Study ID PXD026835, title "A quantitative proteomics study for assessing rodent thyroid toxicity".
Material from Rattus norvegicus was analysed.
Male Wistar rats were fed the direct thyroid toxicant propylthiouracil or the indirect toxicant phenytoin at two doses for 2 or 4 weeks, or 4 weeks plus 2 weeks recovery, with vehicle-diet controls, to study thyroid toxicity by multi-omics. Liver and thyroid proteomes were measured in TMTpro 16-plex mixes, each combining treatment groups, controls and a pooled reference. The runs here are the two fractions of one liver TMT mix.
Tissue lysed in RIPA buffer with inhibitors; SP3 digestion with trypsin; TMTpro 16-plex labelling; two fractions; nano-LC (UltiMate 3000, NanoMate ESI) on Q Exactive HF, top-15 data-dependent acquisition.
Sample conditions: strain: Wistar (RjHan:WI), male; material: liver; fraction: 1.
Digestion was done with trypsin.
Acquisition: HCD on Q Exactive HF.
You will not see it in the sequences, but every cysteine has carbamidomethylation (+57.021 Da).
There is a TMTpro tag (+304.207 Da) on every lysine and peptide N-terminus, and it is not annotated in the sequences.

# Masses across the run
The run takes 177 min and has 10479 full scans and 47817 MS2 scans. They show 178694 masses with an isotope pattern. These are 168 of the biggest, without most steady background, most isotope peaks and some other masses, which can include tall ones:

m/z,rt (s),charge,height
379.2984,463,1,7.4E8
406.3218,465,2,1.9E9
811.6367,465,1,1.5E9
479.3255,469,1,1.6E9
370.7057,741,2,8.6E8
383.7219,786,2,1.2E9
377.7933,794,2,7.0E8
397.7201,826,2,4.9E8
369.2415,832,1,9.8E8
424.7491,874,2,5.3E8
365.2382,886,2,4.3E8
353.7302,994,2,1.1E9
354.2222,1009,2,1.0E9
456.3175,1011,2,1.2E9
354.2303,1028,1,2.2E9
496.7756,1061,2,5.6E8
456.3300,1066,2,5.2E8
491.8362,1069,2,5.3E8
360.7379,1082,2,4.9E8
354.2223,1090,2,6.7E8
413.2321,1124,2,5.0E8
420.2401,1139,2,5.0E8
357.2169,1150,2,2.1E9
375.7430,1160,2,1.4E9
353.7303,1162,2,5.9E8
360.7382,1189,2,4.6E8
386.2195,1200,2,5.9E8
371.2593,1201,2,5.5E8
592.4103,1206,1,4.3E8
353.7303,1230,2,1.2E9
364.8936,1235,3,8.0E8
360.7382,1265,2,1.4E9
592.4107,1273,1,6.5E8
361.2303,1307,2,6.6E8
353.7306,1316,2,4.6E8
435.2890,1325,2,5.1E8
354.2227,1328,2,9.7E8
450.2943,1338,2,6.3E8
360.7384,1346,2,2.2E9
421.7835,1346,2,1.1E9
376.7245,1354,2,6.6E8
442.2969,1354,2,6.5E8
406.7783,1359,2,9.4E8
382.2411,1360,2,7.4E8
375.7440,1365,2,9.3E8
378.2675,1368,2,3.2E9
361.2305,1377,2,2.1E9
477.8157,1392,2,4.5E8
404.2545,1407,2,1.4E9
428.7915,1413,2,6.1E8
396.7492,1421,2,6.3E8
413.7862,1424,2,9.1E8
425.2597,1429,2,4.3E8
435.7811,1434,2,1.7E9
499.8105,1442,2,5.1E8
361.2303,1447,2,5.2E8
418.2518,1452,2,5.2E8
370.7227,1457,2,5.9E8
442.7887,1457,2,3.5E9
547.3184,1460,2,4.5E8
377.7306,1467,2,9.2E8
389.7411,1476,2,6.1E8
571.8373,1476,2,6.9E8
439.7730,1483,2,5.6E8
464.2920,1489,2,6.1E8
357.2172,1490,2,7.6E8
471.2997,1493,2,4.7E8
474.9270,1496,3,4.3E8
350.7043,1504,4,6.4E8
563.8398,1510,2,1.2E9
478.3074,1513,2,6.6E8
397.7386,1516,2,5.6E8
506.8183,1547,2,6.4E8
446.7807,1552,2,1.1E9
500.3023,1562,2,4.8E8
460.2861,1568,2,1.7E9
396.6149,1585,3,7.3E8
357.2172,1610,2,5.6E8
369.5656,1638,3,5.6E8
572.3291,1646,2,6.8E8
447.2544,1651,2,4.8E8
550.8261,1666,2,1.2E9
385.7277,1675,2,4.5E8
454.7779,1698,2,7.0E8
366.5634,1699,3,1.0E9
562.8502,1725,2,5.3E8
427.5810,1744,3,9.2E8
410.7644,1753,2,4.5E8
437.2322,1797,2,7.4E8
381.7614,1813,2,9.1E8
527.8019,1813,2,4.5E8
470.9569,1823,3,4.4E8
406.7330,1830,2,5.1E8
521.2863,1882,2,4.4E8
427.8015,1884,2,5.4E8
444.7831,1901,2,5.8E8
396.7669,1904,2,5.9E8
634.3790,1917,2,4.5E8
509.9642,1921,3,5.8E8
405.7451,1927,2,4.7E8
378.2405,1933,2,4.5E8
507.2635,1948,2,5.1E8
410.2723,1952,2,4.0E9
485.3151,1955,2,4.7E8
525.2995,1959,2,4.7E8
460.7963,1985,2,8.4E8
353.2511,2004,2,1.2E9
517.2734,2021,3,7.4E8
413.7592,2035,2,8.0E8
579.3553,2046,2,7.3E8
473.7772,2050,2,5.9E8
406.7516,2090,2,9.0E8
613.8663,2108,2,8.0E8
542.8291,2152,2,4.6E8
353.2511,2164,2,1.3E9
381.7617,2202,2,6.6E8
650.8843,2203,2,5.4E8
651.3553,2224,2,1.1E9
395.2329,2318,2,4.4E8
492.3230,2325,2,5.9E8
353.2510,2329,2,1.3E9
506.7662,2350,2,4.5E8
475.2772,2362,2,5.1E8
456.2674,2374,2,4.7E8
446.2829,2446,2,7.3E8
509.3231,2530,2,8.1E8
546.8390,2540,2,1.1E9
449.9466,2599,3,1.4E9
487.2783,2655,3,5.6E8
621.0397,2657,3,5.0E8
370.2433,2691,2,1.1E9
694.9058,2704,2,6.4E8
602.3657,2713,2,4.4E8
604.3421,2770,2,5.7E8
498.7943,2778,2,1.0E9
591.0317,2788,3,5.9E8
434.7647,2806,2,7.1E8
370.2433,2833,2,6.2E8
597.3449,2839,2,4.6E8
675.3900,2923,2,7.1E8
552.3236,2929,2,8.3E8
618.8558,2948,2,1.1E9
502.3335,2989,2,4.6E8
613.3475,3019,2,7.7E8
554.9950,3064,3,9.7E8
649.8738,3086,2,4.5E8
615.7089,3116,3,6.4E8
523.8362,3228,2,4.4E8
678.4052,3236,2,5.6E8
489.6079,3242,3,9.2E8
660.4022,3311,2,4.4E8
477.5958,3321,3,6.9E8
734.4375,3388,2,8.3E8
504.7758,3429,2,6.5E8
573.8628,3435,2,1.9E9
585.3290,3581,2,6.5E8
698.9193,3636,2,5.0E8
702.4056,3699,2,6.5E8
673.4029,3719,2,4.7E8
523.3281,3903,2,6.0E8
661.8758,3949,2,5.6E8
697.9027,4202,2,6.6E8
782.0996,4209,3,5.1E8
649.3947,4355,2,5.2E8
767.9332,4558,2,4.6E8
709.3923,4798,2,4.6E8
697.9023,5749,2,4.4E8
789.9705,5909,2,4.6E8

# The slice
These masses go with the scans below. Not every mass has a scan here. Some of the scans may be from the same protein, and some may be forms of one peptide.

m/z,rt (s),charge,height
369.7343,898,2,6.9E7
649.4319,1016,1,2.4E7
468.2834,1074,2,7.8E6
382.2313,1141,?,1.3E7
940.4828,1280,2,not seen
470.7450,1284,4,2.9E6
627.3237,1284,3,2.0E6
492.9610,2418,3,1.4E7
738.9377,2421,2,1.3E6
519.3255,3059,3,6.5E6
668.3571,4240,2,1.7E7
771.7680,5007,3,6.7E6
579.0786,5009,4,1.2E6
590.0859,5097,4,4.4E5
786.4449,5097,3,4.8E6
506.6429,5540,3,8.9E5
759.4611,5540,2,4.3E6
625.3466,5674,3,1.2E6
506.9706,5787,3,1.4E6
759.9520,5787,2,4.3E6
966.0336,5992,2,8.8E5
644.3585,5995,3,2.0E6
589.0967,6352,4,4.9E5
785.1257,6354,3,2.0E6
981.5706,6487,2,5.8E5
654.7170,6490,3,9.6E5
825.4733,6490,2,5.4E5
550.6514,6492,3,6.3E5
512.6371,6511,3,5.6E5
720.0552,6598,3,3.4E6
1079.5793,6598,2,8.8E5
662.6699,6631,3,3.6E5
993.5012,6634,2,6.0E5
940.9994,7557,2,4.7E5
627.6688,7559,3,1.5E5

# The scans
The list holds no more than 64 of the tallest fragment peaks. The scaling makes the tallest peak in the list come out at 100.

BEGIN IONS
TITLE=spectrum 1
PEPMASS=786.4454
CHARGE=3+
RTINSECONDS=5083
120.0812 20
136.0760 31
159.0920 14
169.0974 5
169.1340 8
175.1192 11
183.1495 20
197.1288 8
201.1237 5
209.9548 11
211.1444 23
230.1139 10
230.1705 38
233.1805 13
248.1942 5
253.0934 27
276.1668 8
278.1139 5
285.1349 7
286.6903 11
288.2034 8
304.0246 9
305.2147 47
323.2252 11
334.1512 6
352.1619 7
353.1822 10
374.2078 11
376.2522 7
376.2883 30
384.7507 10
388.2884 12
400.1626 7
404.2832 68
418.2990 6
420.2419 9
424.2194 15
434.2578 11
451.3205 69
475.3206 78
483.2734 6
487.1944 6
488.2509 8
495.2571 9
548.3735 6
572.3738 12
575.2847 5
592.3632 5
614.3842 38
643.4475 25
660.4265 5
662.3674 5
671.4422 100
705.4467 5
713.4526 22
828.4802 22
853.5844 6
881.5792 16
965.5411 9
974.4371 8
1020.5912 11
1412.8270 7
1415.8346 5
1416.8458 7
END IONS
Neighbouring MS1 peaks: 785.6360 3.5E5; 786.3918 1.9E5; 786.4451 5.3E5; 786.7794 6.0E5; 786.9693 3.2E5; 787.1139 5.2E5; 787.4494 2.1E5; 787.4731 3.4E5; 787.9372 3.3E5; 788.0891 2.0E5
Ranking:
- VAPVPLYNSFHDVYK 0.99
Fragment matches: 120.0812 -> immonium F, 136.0760 -> immonium Y, 169.0974 -> internal-AP, 169.1340 -> internal-PV-CO, 183.1495 -> internal-PL-CO, 197.1288 -> internal-PV, 211.1444 -> internal-PL, 253.0934 -> internal-HD, 278.1139 -> internal-YN, 285.1349 -> internal-FH, 305.2147 -> tag ion, 352.1619 -> internal-HDV, 374.2078 -> internal-PLY, 376.2883 -> a1, 400.1626 -> internal-FHD, 404.2832 -> b1, 451.3205 -> y1, 475.3206 -> b2, 483.2734 -> y5++, 487.1944 -> internal-SFHD, 488.2509 -> internal-PLYN, 572.3738 -> b3, 575.2847 -> internal-PLYNS, 614.3842 -> y2, 643.4475 -> a4, 671.4422 -> b4, 713.4526 -> y3, 828.4802 -> y4, 853.5844 -> a6, 881.5792 -> b6, 965.5411 -> y5

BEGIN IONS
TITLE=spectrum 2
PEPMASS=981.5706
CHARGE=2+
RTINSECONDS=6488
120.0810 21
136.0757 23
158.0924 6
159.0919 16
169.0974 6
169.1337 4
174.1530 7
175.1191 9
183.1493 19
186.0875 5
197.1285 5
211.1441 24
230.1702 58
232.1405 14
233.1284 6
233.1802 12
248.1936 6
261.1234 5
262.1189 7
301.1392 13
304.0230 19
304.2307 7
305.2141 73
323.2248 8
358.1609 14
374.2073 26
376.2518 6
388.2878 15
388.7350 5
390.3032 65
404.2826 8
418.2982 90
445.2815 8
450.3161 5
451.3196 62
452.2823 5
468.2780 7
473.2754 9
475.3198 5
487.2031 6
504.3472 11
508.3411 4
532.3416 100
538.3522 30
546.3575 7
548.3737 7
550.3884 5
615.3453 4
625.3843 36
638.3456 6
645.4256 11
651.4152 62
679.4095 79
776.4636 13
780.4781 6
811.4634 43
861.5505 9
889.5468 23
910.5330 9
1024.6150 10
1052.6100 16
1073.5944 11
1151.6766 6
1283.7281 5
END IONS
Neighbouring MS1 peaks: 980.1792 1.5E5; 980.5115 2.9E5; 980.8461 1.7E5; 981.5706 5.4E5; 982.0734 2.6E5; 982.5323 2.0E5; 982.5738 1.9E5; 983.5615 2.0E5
Ranking:
- INFPIYVWSSK 0.99
Fragment matches: 120.0810 -> immonium F, 136.0757 -> immonium Y, 159.0919 -> immonium W, 183.1493 -> internal-PI-CO, 211.1441 -> internal-PI, 262.1189 -> internal-NF, 305.2141 -> tag ion, 374.2073 -> internal-PIY, 390.3032 -> a1, 418.2982 -> b1, 451.3196 -> y1, 473.2754 -> internal-PIYV, 504.3472 -> a2, 532.3416 -> b2, 538.3522 -> y2, 625.3843 -> y3, 651.4152 -> a3, 679.4095 -> b3, 776.4636 -> b4, 811.4634 -> y4, 861.5505 -> a5, 889.5468 -> b5, 910.5330 -> y5, 1024.6150 -> a6, 1052.6100 -> b6, 1073.5944 -> y6, 1151.6766 -> b7, 1283.7281 -> y8

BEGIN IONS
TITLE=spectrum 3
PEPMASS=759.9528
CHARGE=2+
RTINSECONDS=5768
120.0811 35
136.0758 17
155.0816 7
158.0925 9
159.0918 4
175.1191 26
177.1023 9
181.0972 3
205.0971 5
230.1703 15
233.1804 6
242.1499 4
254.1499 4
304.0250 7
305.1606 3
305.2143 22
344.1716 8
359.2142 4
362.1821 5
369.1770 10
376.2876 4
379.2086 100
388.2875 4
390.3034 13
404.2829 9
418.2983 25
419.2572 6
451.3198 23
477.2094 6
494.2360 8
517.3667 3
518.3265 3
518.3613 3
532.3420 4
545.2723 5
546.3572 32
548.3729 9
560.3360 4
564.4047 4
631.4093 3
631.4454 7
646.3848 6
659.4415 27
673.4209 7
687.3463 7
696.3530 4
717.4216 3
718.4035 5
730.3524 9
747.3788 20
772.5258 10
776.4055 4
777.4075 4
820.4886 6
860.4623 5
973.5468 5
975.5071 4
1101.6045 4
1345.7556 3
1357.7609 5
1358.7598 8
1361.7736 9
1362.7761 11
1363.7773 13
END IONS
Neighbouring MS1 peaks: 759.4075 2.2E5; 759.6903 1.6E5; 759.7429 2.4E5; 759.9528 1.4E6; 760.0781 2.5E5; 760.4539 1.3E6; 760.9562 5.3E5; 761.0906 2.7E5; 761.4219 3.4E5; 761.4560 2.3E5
Ranking:
- LQLIPGVN(+0.98)GFR 0.99
Fragment matches: 120.0811 -> immonium F, 155.0816 -> internal-PG, 158.0925 -> y1-NH3, 175.1191 -> y1, 177.1023 -> internal-GF-CO, 205.0971 -> internal-GF, 242.1499 -> internal-QL, 254.1499 -> internal-PGV, 305.1606 -> y2-NH3, 305.2143 -> tag ion, 362.1821 -> y3-NH3, 369.1770 -> internal-PGVN(+0.98), 379.2086 -> y3, 390.3034 -> a1, 418.2983 -> b1, 477.2094 -> y4-NH3, 494.2360 -> y4, 518.3613 -> a2, 546.3572 -> b2, 631.4454 -> a3, 659.4415 -> b3, 730.3524 -> y7-NH3, 747.3788 -> y7, 772.5258 -> b4, 860.4623 -> y8, 973.5468 -> y9, 1101.6045 -> y10

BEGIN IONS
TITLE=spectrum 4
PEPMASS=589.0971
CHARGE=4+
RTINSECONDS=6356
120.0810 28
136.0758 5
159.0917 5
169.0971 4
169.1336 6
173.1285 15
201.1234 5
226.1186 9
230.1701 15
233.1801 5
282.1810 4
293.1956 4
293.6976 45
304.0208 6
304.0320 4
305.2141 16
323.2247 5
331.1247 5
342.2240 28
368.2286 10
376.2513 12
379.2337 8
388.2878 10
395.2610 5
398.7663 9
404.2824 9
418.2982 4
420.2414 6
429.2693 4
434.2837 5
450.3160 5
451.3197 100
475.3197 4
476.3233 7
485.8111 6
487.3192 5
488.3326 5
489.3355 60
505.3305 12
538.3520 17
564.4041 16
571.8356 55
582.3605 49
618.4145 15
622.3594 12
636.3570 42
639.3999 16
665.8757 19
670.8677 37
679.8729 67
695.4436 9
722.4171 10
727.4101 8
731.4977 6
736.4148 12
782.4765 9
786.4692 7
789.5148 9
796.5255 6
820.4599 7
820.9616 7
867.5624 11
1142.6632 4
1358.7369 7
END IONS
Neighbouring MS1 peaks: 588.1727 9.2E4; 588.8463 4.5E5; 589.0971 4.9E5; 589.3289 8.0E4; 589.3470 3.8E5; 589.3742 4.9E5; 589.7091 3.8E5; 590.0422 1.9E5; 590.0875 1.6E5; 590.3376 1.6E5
Ranking:
- RPWIIGDESIVSLMK isolated at M+1 0.99
Fragment matches: 159.0917 -> immonium W, 173.1285 -> internal-SI-CO, 201.1234 -> internal-SI, 305.2141 -> tag ion, 429.2693 -> b4++, 451.3197 -> y1, 485.8111 -> b5++, 571.8356 -> b7++, 582.3605 -> y2, 636.3570 -> b8++, 670.8677 -> b9-H2O++, 679.8729 -> b9++, 695.4436 -> y3, 736.4148 -> b10++, 782.4765 -> y4, 820.4599 -> b12-H2O++, 820.9616 -> b12-H2O++ isotope, 1142.6632 -> b7, 1358.7369 -> b9

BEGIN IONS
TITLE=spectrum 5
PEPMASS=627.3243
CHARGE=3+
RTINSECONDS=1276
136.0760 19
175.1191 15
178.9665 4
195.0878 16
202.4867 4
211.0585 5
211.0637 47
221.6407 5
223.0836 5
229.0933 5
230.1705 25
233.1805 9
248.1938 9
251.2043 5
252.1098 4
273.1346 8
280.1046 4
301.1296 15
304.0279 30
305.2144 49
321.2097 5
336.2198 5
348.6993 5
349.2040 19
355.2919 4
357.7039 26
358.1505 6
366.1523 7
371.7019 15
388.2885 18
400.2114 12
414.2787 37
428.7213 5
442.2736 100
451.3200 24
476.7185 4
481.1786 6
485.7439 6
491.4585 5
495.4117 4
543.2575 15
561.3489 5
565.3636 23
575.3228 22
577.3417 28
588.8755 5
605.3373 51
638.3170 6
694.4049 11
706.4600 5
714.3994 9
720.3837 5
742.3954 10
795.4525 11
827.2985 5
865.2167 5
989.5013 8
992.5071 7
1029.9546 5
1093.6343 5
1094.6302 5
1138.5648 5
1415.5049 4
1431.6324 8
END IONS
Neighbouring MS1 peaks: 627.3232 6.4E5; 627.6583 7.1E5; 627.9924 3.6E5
Ranking:
- HYHGGNDTENK 0.99
Fragment matches: 136.0760 -> immonium Y, 195.0878 -> internal-HG, 221.6407 -> b1++, 229.0933 -> internal-GGN, 252.1098 -> internal-HGG, 273.1346 -> internal-YH-CO, 301.1296 -> internal-YH, 305.2144 -> tag ion, 358.1505 -> internal-YHG, 366.1523 -> internal-HGGN, 371.7019 -> b3++, 400.2114 -> b4++, 414.2787 -> a1, 428.7213 -> b5++, 442.2736 -> b1, 451.3200 -> y1, 485.7439 -> b6++, 543.2575 -> b7++, 565.3636 -> y2, 577.3417 -> a2, 605.3373 -> b2, 638.3170 -> y9++, 694.4049 -> y3, 714.3994 -> a3, 742.3954 -> b3, 795.4525 -> y4, 1138.5648 -> y8

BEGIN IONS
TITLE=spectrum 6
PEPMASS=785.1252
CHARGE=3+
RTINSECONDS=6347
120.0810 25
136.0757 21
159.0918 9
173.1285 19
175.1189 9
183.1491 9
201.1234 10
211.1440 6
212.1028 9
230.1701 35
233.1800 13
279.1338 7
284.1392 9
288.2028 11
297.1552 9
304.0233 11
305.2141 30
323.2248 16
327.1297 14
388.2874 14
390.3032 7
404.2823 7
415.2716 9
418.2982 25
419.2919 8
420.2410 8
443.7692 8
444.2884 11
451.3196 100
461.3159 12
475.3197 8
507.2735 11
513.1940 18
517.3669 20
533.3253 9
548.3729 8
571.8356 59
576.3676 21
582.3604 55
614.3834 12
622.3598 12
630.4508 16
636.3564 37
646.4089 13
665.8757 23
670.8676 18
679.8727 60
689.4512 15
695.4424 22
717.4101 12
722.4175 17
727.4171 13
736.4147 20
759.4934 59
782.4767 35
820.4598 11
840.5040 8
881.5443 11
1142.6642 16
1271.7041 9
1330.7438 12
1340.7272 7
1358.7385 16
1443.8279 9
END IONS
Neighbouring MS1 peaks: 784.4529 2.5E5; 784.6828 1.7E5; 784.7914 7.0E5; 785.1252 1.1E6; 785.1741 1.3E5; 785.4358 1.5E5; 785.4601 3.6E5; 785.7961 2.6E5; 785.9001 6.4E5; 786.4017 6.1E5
Ranking:
- RPWIIGDESIVSLMK isolated at M+1 0.99
Fragment matches: 159.0918 -> immonium W, 173.1285 -> internal-SI-CO, 201.1234 -> internal-SI, 284.1392 -> internal-PW, 305.2141 -> tag ion, 451.3196 -> y1, 461.3159 -> b1, 571.8356 -> b7++, 582.3604 -> y2, 636.3564 -> b8++, 670.8676 -> b9-H2O++, 679.8727 -> b9++, 695.4424 -> y3, 727.4171 -> b3-NH3, 736.4147 -> b10++, 782.4767 -> y4, 820.4598 -> b12-H2O++, 840.5040 -> b4-NH3, 881.5443 -> y5, 1142.6642 -> b7, 1271.7041 -> b8, 1330.7438 -> a9, 1340.7272 -> b9-H2O, 1358.7385 -> b9

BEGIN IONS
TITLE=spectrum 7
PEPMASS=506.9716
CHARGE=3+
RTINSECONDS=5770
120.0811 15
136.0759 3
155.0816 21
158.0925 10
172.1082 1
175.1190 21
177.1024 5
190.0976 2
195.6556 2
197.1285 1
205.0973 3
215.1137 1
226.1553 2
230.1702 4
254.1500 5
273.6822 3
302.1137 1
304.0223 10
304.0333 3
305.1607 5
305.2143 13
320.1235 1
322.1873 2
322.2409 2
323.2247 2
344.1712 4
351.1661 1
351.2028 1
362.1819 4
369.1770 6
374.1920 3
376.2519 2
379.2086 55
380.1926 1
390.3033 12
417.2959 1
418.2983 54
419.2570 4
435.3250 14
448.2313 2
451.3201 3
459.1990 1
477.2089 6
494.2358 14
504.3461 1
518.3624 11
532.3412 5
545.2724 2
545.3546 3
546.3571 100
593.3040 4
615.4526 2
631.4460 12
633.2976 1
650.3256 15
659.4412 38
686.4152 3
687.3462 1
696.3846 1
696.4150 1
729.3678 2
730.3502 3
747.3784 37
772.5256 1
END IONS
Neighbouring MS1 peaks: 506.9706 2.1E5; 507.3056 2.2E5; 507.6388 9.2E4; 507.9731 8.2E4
The same neutral mass as scan 3, in a different charge state and at about the same time. Shared peaks include that scan's b1, b2, b3, b4, y1, y3, y4 and y7.
Ranking:
- LQLIPGVN(+0.98)GFR 0.99
Fragment matches: 120.0811 -> immonium F, 155.0816 -> internal-PG, 158.0925 -> y1-NH3, 175.1190 -> y1, 177.1024 -> internal-GF-CO, 205.0973 -> internal-GF, 254.1500 -> internal-PGV, 305.1607 -> y2-NH3, 305.2143 -> tag ion, 320.1235 -> internal-N(+0.98)GF, 322.1873 -> y2, 362.1819 -> y3-NH3, 369.1770 -> internal-PGVN(+0.98), 374.1920 -> y7++, 379.2086 -> y3, 390.3033 -> a1, 418.2983 -> b1, 477.2089 -> y4-NH3, 494.2358 -> y4, 518.3624 -> a2, 546.3571 -> b2, 593.3040 -> y5, 631.4460 -> a3, 633.2976 -> y6-NH3, 650.3256 -> y6, 659.4412 -> b3, 730.3502 -> y7-NH3, 747.3784 -> y7, 772.5256 -> b4

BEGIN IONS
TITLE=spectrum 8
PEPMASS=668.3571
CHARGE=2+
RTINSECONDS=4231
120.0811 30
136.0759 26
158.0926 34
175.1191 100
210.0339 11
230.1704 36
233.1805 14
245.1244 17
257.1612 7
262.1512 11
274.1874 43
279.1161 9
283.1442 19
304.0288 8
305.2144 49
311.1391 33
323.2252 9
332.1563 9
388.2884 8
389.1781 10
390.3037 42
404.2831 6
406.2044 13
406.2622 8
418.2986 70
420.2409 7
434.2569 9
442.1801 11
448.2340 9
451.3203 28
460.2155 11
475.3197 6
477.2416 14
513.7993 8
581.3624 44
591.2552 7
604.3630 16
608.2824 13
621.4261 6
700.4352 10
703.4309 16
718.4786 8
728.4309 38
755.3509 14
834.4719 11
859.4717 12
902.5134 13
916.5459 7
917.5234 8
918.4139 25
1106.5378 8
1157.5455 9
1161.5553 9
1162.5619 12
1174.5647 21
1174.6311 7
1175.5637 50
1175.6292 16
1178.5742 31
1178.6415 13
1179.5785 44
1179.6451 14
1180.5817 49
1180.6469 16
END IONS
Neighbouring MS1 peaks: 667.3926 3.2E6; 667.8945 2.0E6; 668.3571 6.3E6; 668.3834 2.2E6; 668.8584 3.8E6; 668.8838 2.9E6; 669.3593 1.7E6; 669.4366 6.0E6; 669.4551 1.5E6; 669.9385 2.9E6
Ranking:
- IYFMAGSSR 0.99
Fragment matches: 120.0811 -> immonium F, 136.0759 -> immonium Y, 158.0926 -> y1-NH3, 175.1191 -> y1, 245.1244 -> y2-NH3, 262.1512 -> y2, 279.1161 -> internal-FM, 283.1442 -> internal-YF-CO, 305.2144 -> tag ion, 311.1391 -> internal-YF, 332.1563 -> y3-NH3, 389.1781 -> y4-NH3, 390.3037 -> a1, 406.2044 -> y4, 418.2986 -> b1, 442.1801 -> internal-YFM, 460.2155 -> y5-NH3, 477.2416 -> y5, 581.3624 -> b2, 591.2552 -> y6-NH3, 608.2824 -> y6, 700.4352 -> a3, 728.4309 -> b3, 755.3509 -> y7, 859.4717 -> b4, 918.4139 -> y8

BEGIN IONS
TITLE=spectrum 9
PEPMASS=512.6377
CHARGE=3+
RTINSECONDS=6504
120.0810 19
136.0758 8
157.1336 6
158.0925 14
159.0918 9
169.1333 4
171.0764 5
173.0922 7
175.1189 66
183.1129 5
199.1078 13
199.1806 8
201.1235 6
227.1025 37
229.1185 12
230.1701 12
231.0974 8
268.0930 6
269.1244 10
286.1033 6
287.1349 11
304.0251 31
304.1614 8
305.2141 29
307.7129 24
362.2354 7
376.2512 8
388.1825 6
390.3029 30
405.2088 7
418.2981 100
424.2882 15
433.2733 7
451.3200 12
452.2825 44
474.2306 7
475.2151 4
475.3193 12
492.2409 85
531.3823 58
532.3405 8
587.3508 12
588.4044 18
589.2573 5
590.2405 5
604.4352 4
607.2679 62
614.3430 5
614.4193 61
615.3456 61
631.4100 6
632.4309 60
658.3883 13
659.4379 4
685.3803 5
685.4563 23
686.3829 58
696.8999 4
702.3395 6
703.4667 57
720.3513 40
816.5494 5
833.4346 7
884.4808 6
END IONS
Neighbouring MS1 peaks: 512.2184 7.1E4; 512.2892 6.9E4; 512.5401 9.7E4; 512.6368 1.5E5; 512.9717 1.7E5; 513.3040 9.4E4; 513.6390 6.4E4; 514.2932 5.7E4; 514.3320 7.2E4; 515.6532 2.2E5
Ranking:
- LLTAILDSTER 0.99
Fragment matches: 158.0925 -> y1-NH3, 173.0922 -> internal-TA, 175.1189 -> y1, 201.1235 -> internal-LD-CO, 229.1185 -> internal-LD, 231.0974 -> internal-TE, 287.1349 -> y2-NH3, 304.1614 -> y2, 305.2141 -> tag ion, 388.1825 -> y3-NH3, 390.3029 -> a1, 405.2088 -> y3, 418.2981 -> b1, 474.2306 -> y4-H2O, 475.2151 -> y4-NH3, 492.2409 -> y4, 531.3823 -> b2, 589.2573 -> y5-H2O, 590.2405 -> y5-NH3, 604.4352 -> a3, 607.2679 -> y5, 614.4193 -> b3-H2O, 632.4309 -> b3, 685.4563 -> b4-H2O, 702.3395 -> y6-H2O, 703.4667 -> b4, 720.3513 -> y6, 816.5494 -> b5, 833.4346 -> y7

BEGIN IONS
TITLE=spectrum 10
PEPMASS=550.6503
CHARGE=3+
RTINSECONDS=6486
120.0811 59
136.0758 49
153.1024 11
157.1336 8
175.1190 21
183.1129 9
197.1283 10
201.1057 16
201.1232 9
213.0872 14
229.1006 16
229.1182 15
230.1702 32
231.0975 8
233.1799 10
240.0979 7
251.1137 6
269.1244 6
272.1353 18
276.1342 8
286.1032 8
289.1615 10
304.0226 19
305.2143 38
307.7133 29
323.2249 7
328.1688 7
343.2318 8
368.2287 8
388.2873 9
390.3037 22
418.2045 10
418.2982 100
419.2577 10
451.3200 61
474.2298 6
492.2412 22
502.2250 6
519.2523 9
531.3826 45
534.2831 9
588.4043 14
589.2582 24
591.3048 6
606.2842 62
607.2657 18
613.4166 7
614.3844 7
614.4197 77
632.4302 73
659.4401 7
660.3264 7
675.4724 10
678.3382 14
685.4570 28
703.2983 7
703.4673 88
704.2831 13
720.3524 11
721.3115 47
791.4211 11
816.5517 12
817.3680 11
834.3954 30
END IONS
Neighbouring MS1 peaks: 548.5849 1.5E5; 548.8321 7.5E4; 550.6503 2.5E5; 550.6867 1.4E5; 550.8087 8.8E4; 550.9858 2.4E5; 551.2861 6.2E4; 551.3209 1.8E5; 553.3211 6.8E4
Relative to scan 9, the neutral mass is about 114.04 Da heavier. Recurring here: scan 9's b1, b2, b3, b4 and b5. Moved by the same mass: scan 9's y1 to 289.1615 (y2 here), y2 to 418.2045 (y3 here), y3 to 519.2523 (y4 here), y4 to 606.2842 (y5 here), y5 to 721.3115 (y6 here).
Ranking:
- LLTAILDSTERN 0.99
Fragment matches: 201.1232 -> internal-LD-CO, 213.0872 -> internal-TE-H2O, 229.1182 -> internal-LD, 231.0975 -> internal-TE, 272.1353 -> y2-NH3, 289.1615 -> y2, 305.2143 -> tag ion, 390.3037 -> a1, 418.2045 -> y3, 418.2982 -> b1, 474.2298 -> internal-STER, 502.2250 -> y4-NH3, 519.2523 -> y4, 531.3826 -> b2, 589.2582 -> y5-NH3, 606.2842 -> y5, 614.4197 -> b3-H2O, 632.4302 -> b3, 675.4724 -> a4, 685.4570 -> b4-H2O, 703.2983 -> y6-H2O, 703.4673 -> b4, 704.2831 -> y6-NH3, 721.3115 -> y6, 816.5517 -> b5, 817.3680 -> y7-NH3, 834.3954 -> y7

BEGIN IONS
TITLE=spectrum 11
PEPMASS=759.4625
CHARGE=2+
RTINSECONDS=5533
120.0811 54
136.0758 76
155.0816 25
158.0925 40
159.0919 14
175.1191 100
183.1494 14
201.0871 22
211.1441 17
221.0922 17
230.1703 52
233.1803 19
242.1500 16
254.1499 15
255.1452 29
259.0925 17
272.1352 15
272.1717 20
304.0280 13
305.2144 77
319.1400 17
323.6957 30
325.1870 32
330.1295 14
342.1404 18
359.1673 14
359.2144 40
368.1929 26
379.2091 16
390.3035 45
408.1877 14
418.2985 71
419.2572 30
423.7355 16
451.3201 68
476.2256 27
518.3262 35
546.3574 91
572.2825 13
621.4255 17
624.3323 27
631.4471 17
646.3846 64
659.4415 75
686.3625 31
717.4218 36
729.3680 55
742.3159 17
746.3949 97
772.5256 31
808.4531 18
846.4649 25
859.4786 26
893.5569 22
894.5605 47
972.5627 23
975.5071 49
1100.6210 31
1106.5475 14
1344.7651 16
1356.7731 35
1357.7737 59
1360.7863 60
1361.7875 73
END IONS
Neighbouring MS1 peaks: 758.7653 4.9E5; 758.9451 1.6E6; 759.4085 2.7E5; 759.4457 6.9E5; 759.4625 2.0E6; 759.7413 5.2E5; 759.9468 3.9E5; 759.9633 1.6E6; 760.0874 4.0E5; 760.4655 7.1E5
Relative to scan 3, this peptide measures about 0.98 Da lighter. Shared peaks include scan 3's b1, b2, b3, b4, y1 and y3. Shifted by that mass: that scan's y7 to 746.3949, y8 to 859.4786, y9 to 972.5627, y10 to 1100.6210.
Ranking:
- LQLIPGVNGFR 0.99
Fragment matches: 120.0811 -> immonium F, 158.0925 -> y1-NH3, 175.1191 -> y1, 254.1499 -> internal-PGV, 305.2144 -> tag ion, 319.1400 -> internal-NGF, 368.1929 -> internal-PGVN, 379.2091 -> y3, 390.3035 -> a1, 418.2985 -> b1, 476.2256 -> y4-NH3, 546.3574 -> b2, 572.2825 -> internal-PGVNGF, 631.4471 -> a3, 659.4415 -> b3, 729.3680 -> y7-NH3, 746.3949 -> y7, 772.5256 -> b4, 859.4786 -> y8, 972.5627 -> y9, 1100.6210 -> y10

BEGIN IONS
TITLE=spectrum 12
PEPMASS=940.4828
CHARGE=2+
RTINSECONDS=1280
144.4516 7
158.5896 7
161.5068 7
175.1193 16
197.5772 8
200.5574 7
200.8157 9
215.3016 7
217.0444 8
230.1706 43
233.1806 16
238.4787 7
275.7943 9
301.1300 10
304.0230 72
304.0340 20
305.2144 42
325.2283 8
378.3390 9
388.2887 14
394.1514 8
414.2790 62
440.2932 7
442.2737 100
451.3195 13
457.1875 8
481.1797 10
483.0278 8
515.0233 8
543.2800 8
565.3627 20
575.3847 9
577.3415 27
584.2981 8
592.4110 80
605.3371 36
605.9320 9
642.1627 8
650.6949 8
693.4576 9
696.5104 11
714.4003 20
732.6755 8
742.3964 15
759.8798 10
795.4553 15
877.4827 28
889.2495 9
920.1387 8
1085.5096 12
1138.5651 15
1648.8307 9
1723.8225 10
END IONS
The same neutral mass as scan 5, at another charge and at about the same time. Recurring here: that scan's b1, b2, b3, y1, y2, y4 and y8.
Ranking:
- HYHGGNDTENK 0.99
Fragment matches: 305.2144 -> tag ion, 414.2790 -> a1, 442.2737 -> b1, 451.3195 -> y1, 565.3627 -> y2, 577.3415 -> a2, 605.3371 -> b2, 714.4003 -> a3, 742.3964 -> b3, 795.4553 -> y4, 1085.5096 -> b7, 1138.5651 -> y8

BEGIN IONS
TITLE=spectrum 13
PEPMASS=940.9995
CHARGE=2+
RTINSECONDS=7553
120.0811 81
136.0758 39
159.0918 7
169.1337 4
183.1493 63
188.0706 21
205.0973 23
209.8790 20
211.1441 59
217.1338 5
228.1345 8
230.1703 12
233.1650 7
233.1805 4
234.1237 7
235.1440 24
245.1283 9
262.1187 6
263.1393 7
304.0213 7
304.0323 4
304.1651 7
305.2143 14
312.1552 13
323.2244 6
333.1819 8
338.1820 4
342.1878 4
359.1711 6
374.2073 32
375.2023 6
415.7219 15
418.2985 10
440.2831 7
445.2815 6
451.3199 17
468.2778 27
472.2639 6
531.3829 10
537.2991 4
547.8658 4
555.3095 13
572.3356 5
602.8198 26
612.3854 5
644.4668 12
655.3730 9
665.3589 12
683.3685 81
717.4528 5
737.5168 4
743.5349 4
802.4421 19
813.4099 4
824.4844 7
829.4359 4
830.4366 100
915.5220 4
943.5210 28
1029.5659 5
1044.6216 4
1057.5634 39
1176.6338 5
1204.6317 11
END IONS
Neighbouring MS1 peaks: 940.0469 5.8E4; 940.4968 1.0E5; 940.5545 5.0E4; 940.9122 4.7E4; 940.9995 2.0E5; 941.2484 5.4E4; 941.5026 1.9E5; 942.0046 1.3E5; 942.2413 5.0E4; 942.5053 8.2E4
Ranking:
- YSQFINFPIYVW 0.99
Fragment matches: 120.0811 -> immonium F, 136.0758 -> immonium Y, 159.0918 -> immonium W, 183.1493 -> internal-PI-CO, 205.0973 -> y1, 211.1441 -> internal-PI, 217.1338 -> internal-FP-CO, 228.1345 -> internal-IN, 234.1237 -> internal-NF-CO, 235.1440 -> internal-YV-CO, 245.1283 -> internal-FP, 262.1187 -> internal-NF, 263.1393 -> internal-YV, 304.1651 -> y2, 305.2143 -> tag ion, 359.1711 -> internal-NFP, 374.2073 -> internal-PIY, 375.2023 -> internal-FIN, 440.2831 -> a1, 468.2778 -> b1, 537.2991 -> b2-H2O, 555.3095 -> b2, 655.3730 -> a3, 665.3589 -> b3-H2O, 683.3685 -> b3, 802.4421 -> a4, 813.4099 -> b4-NH3, 830.4366 -> b4, 915.5220 -> a5, 943.5210 -> b5, 1029.5659 -> a6, 1057.5634 -> b6, 1176.6338 -> a7, 1204.6317 -> b7

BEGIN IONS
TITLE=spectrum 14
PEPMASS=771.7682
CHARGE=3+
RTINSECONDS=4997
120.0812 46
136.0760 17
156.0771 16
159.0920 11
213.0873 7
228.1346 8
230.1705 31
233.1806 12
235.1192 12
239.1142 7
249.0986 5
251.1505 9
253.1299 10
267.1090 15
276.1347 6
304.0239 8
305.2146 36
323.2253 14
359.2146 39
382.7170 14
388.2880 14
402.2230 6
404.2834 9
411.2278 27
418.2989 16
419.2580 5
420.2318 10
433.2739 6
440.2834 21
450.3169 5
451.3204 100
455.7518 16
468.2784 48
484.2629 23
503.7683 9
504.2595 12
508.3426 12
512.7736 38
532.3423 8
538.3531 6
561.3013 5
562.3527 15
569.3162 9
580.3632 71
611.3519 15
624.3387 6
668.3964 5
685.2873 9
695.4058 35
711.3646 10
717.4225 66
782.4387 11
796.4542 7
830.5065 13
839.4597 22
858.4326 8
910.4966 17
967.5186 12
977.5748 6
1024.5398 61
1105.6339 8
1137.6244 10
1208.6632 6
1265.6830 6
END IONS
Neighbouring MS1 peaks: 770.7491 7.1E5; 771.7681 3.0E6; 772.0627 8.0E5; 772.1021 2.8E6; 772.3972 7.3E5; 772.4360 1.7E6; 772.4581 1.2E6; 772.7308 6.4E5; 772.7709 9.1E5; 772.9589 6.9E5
Ranking:
- YLNSGAGGLAGAFIHEK 0.99
Fragment matches: 120.0812 -> immonium F, 136.0760 -> immonium Y, 228.1346 -> internal-LN, 239.1142 -> internal-HE-CO, 249.0986 -> internal-HE-H2O, 251.1505 -> internal-IH, 267.1090 -> internal-HE, 276.1347 -> internal-GAF, 305.2146 -> tag ion, 359.2146 -> y3++, 440.2834 -> a1, 451.3204 -> y1, 468.2784 -> b1, 562.3527 -> y2-H2O, 580.3632 -> y2, 695.4058 -> b3, 717.4225 -> y3, 782.4387 -> b4, 830.5065 -> y4, 839.4597 -> b5, 910.4966 -> b6, 967.5186 -> b7, 977.5748 -> y5, 1024.5398 -> b8, 1105.6339 -> y7, 1137.6244 -> b9, 1208.6632 -> b10, 1265.6830 -> b11

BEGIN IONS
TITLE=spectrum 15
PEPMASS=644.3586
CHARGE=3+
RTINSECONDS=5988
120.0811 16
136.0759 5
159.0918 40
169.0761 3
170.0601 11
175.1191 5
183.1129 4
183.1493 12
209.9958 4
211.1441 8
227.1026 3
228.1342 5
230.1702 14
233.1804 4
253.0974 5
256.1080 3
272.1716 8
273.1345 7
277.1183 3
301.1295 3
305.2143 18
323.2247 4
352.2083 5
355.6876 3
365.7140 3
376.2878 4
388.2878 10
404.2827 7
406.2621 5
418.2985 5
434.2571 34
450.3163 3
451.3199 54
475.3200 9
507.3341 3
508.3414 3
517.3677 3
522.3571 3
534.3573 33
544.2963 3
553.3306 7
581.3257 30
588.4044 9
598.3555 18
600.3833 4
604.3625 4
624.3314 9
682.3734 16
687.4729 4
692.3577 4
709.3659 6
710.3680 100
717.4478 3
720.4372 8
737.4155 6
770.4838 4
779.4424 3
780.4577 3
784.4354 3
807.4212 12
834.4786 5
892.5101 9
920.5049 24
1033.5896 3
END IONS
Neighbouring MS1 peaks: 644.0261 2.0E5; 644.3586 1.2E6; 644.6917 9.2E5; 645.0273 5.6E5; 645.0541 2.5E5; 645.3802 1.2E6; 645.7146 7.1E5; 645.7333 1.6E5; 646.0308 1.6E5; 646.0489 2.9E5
Ranking:
- EFEPLLNWM(+15.99)K 0.99
Fragment matches: 120.0811 -> immonium F, 159.0918 -> immonium W, 183.1493 -> internal-PL-CO, 211.1441 -> internal-PL, 227.1026 -> internal-EP, 228.1342 -> internal-LN, 273.1345 -> internal-NW-CO, 277.1183 -> internal-FE, 301.1295 -> internal-NW, 305.2143 -> tag ion, 406.2621 -> a1, 434.2571 -> b1, 451.3199 -> y1, 534.3573 -> y2-CH4SO, 553.3306 -> a2, 581.3257 -> b2, 598.3555 -> y2, 682.3734 -> a3, 692.3577 -> b3-H2O, 710.3680 -> b3, 720.4372 -> y3-CH4SO, 784.4354 -> y3, 807.4212 -> b4, 834.4786 -> y4-CH4SO, 892.5101 -> a5, 920.5049 -> b5, 1033.5896 -> b6
Likely interfering peptide: VALVTASTDGIGLAIAR (3+, m/z 644.72): 175.1191 -> y1, 475.3200 -> b2, 588.4044 -> b3, 600.3833 -> y6, 687.4729 -> b4, 770.4838 -> y8

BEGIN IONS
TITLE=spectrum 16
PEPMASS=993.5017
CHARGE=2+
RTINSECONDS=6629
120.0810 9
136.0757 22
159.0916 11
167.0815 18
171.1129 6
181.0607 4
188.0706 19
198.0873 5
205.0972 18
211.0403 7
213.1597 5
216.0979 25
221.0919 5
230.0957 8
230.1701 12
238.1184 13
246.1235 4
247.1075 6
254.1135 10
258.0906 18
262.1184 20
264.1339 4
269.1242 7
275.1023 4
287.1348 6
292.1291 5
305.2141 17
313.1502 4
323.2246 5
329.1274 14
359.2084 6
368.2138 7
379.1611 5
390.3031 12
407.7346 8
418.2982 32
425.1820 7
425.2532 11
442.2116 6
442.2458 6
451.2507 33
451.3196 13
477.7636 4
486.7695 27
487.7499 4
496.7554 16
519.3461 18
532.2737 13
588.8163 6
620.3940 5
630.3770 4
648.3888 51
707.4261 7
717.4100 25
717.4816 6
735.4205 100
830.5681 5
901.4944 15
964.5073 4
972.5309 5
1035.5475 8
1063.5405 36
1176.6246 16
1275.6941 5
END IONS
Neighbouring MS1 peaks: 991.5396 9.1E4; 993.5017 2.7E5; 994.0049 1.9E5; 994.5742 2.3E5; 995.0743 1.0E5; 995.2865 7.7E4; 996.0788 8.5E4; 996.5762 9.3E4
Ranking:
- LTESPCALVASQYGW 0.99
Fragment matches: 136.0757 -> immonium Y, 159.0916 -> immonium W, 171.1129 -> internal-VA, 198.0873 -> internal-SQ-H2O, 205.0972 -> y1, 213.1597 -> internal-LV, 216.0979 -> internal-SQ, 221.0919 -> internal-YG, 230.0957 -> internal-PC-CO, 258.0906 -> internal-PC, 262.1184 -> y2, 264.1339 -> internal-QY-CO, 269.1242 -> internal-ASQ-H2O, 287.1348 -> internal-ASQ, 292.1291 -> internal-QY, 305.2141 -> tag ion, 329.1274 -> internal-PCA, 379.1611 -> internal-SQY, 390.3031 -> a1, 418.2982 -> b1, 425.1820 -> y3, 442.2116 -> internal-PCAL, 519.3461 -> b2, 620.3940 -> a3, 630.3770 -> b3-H2O, 648.3888 -> b3, 707.4261 -> a4, 717.4100 -> b4-H2O, 735.4205 -> b4, 1035.5475 -> a7, 1063.5405 -> b7, 1176.6246 -> b8, 1275.6941 -> b9

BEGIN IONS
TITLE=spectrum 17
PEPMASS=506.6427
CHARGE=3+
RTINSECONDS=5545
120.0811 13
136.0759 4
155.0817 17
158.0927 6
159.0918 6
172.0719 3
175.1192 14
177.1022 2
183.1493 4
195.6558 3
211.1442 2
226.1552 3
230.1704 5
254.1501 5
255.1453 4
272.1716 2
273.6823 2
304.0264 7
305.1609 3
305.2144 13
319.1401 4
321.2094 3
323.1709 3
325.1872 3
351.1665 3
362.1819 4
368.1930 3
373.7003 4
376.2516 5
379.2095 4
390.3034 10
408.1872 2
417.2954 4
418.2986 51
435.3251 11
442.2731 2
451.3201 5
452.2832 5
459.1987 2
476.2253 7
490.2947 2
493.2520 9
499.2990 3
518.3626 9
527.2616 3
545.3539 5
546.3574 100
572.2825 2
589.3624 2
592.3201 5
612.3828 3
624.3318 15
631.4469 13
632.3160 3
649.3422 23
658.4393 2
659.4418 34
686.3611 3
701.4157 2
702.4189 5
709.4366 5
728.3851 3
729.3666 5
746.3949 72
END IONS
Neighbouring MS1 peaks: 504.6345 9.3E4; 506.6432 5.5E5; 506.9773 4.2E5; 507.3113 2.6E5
Same neutral mass as scan 11, at another charge and at about the same time. The peaks in common include scan 11's b1, b2, b3, y1, y3 and y7.
Ranking:
- LQLIPGVNGFR 0.99
Fragment matches: 120.0811 -> immonium F, 155.0817 -> internal-PG, 158.0927 -> y1-NH3, 172.0719 -> internal-NG, 175.1192 -> y1, 183.1493 -> internal-IP-CO, 211.1442 -> internal-IP, 254.1501 -> internal-PGV, 305.1609 -> y2-NH3, 305.2144 -> tag ion, 319.1401 -> internal-NGF, 362.1819 -> y3-NH3, 368.1930 -> internal-PGVN, 373.7003 -> y7++, 379.2095 -> y3, 390.3034 -> a1, 418.2986 -> b1, 476.2253 -> y4-NH3, 493.2520 -> y4, 518.3626 -> a2, 546.3574 -> b2, 572.2825 -> internal-PGVNGF, 592.3201 -> y5, 631.4469 -> a3, 632.3160 -> y6-NH3, 649.3422 -> y6, 659.4418 -> b3, 729.3666 -> y7-NH3, 746.3949 -> y7

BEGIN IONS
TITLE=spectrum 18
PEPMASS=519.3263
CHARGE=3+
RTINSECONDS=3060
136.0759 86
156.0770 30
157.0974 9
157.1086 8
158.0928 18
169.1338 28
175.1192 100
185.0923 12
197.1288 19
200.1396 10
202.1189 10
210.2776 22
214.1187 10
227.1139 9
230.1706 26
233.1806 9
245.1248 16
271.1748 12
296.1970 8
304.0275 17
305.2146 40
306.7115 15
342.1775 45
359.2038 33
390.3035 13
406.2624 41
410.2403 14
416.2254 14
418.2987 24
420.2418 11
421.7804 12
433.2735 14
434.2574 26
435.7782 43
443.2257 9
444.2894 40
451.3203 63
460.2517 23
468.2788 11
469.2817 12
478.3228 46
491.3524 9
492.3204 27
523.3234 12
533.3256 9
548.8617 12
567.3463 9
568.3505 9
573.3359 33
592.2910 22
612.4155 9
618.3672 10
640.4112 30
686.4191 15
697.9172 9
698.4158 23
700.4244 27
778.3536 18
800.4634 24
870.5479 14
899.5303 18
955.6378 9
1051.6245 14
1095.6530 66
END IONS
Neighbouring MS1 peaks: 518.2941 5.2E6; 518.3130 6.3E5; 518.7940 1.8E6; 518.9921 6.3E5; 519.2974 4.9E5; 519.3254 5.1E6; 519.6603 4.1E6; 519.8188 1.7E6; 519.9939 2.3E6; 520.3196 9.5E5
Ranking:
- RPVVNIITPSR 0.99
Fragment matches: 157.1086 -> y1-H2O, 158.0928 -> y1-NH3, 175.1192 -> y1, 245.1248 -> y2-NH3, 271.1748 -> b2-NH3++, 296.1970 -> internal-PVV, 305.2146 -> tag ion, 342.1775 -> y3-NH3, 359.2038 -> y3, 410.2403 -> internal-PVVN, 435.7782 -> b5++, 443.2257 -> y4-NH3, 460.2517 -> y4, 492.3204 -> b6++, 523.3234 -> internal-PVVNI, 548.8617 -> b7++, 573.3359 -> y5, 640.4112 -> b3-NH3, 686.4191 -> y6, 800.4634 -> y7, 870.5479 -> b5, 899.5303 -> y8, 1095.6530 -> y10

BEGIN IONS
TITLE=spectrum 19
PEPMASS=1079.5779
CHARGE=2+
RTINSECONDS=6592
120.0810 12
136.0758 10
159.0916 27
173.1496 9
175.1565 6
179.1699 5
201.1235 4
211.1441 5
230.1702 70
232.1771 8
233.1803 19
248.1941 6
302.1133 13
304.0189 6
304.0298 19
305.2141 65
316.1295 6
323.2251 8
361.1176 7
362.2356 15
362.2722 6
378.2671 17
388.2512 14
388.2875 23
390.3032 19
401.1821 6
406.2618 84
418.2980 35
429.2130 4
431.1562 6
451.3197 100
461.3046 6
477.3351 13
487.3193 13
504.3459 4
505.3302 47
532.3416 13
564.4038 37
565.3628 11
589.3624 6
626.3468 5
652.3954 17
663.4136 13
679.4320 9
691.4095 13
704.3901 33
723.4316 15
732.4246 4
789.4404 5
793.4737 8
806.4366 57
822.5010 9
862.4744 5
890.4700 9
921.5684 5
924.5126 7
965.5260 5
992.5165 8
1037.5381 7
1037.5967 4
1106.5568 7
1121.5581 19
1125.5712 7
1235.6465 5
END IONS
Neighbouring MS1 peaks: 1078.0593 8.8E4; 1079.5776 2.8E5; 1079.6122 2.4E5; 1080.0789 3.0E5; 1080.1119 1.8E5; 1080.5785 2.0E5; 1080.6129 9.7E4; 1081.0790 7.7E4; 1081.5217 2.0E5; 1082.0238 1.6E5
Ranking:
- TVWDWELMNDIK 0.99
Fragment matches: 159.0916 -> immonium W, 302.1133 -> internal-WD, 305.2141 -> tag ion, 316.1295 -> internal-WE, 361.1176 -> internal-MND, 378.2671 -> a1, 401.1821 -> internal-VWD, 406.2618 -> b1, 429.2130 -> internal-WEL, 431.1562 -> internal-DWE, 451.3197 -> y1, 477.3351 -> a2, 487.3193 -> b2-H2O, 505.3302 -> b2, 564.4038 -> y2, 663.4136 -> a3, 679.4320 -> y3, 691.4095 -> b3, 793.4737 -> y4, 806.4366 -> b4, 924.5126 -> y5, 992.5165 -> b5, 1037.5967 -> y6, 1121.5581 -> b6

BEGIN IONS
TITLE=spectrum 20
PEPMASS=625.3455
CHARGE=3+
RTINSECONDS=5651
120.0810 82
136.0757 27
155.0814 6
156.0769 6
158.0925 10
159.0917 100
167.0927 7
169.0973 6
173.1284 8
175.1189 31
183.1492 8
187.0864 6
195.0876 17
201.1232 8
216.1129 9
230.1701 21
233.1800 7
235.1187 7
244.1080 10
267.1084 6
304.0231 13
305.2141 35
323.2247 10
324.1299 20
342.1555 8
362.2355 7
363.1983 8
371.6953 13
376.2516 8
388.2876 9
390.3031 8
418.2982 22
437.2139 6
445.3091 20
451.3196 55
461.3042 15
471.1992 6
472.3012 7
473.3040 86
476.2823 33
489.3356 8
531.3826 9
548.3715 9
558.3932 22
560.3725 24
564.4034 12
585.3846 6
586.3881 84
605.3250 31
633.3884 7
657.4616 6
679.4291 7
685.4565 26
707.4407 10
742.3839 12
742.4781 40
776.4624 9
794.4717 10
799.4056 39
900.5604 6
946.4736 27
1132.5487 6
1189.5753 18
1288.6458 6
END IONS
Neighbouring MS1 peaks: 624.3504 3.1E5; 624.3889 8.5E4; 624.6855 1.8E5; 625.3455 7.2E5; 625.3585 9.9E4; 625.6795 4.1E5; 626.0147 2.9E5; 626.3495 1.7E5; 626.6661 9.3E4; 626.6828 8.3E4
Ranking:
- PALVGWFGHELSTR 0.99
Fragment matches: 120.0810 -> immonium F, 158.0925 -> y1-NH3, 159.0917 -> immonium W, 167.0927 -> internal-GH-CO, 173.1284 -> internal-LS-CO, 175.1189 -> y1, 195.0876 -> internal-GH, 201.1232 -> internal-LS, 216.1129 -> internal-GW-CO, 244.1080 -> internal-GW, 267.1084 -> internal-HE, 305.2141 -> tag ion, 324.1299 -> internal-GHE, 342.1555 -> internal-FGH, 363.1983 -> y3, 371.6953 -> y6++, 437.2139 -> internal-GHEL, 445.3091 -> a2, 471.1992 -> internal-FGHE, 473.3040 -> b2, 476.2823 -> y4, 558.3932 -> a3, 586.3881 -> b3, 605.3250 -> y5, 657.4616 -> a4, 685.4565 -> b4, 742.3839 -> y6, 742.4781 -> b5, 799.4056 -> y7, 946.4736 -> y8, 1132.5487 -> y9, 1189.5753 -> y10, 1288.6458 -> y11

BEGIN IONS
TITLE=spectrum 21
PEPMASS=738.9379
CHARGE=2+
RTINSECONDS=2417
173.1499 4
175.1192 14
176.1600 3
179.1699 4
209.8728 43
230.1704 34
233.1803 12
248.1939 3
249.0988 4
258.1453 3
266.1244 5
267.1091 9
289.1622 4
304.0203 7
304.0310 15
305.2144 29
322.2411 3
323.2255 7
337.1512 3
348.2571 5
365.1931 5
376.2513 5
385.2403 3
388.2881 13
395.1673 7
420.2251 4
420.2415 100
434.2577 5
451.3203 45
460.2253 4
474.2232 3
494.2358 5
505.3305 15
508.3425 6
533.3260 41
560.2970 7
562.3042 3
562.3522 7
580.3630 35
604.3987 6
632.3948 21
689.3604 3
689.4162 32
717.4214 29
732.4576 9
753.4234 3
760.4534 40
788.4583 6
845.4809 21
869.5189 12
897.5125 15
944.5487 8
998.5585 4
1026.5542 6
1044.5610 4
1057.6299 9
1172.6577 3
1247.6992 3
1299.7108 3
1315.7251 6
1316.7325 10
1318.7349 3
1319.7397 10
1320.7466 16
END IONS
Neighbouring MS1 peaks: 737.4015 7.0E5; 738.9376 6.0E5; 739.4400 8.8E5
Ranking:
- DIVGAHEK 0.99
Fragment matches: 249.0988 -> internal-HE-H2O, 266.1244 -> internal-GAH, 267.1091 -> internal-HE, 305.2144 -> tag ion, 365.1931 -> internal-VGAH, 395.1673 -> internal-GAHE, 420.2415 -> b1, 451.3203 -> y1, 505.3305 -> a2, 533.3260 -> b2, 562.3522 -> y2-H2O, 580.3630 -> y2, 604.3987 -> a3, 632.3948 -> b3, 689.4162 -> b4, 717.4214 -> y3, 732.4576 -> a5, 760.4534 -> b5, 788.4583 -> y4, 845.4809 -> y5, 869.5189 -> a6, 897.5125 -> b6, 944.5487 -> y6, 998.5585 -> a7, 1026.5542 -> b7, 1057.6299 -> y7

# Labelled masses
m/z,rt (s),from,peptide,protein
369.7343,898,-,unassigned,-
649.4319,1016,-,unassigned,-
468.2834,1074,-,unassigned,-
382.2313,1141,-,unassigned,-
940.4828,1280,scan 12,HYHGGNDTENK,Kynu
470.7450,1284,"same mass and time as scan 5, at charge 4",HYHGGNDTENK,Kynu
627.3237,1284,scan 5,HYHGGNDTENK,Kynu
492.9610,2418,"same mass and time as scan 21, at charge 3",DIVGAHEK,Kynu
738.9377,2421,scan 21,DIVGAHEK,Kynu
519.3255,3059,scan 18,RPVVNIITPSR,Kynu
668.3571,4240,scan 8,IYFMAGSSR,Hsp90b1
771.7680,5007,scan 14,YLNSGAGGLAGAFIHEK,Kynu
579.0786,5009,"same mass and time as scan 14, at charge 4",YLNSGAGGLAGAFIHEK,Kynu
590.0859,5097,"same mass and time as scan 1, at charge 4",VAPVPLYNSFHDVYK,Kynu
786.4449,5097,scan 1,VAPVPLYNSFHDVYK,Kynu
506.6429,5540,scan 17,LQLIPGVNGFR,Kynu
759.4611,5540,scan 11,LQLIPGVNGFR,Kynu
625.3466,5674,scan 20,PALVGWFGHELSTR,Kynu
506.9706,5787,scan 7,LQLIPGVN(+0.98)GFR,Kynu
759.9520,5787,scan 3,LQLIPGVN(+0.98)GFR,Kynu
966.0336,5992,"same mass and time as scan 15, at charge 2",EFEPLLNWM(+15.99)K,Hsp90b1
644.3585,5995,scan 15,EFEPLLNWM(+15.99)K,Hsp90b1
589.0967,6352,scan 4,RPWIIGDESIVSLMK isolated at M+1,Kynu
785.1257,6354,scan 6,RPWIIGDESIVSLMK isolated at M+1,Kynu
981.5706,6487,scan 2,INFPIYVWSSK,Hsp90b1
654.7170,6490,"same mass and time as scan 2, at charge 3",INFPIYVWSSK,Hsp90b1
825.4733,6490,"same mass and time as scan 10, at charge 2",LLTAILDSTERN,Kynu
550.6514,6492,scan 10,LLTAILDSTERN,Kynu
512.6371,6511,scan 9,LLTAILDSTER,Kynu
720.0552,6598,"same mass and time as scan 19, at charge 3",TVWDWELMNDIK,Hsp90b1
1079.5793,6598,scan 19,TVWDWELMNDIK,Hsp90b1
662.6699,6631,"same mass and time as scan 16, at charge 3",LTESPCALVASQYGW,Hsp90b1
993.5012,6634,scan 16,LTESPCALVASQYGW,Hsp90b1
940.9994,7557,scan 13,YSQFINFPIYVW,Hsp90b1
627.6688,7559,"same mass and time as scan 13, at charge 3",YSQFINFPIYVW,Hsp90b1

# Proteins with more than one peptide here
- Scans 1, 3, 4, 5, 6, 7, 9, 10, 11, 12, 14, 17, 18, 20 and 21: 10 peptides of Kynureninase (Kynu, P70712). These scans cover residues 107-129, 277-293, 300-313, 320-330, 374-395, 435-449 and 453-464 of its 464 residues.
- Scans 2, 8, 13, 15, 16 and 19: 6 peptides of Endoplasmin (Hsp90b1, Q66HD0). These scans cover residues 271-285, 329-340, 538-546, 614-623 and 640-654 of its 804 residues.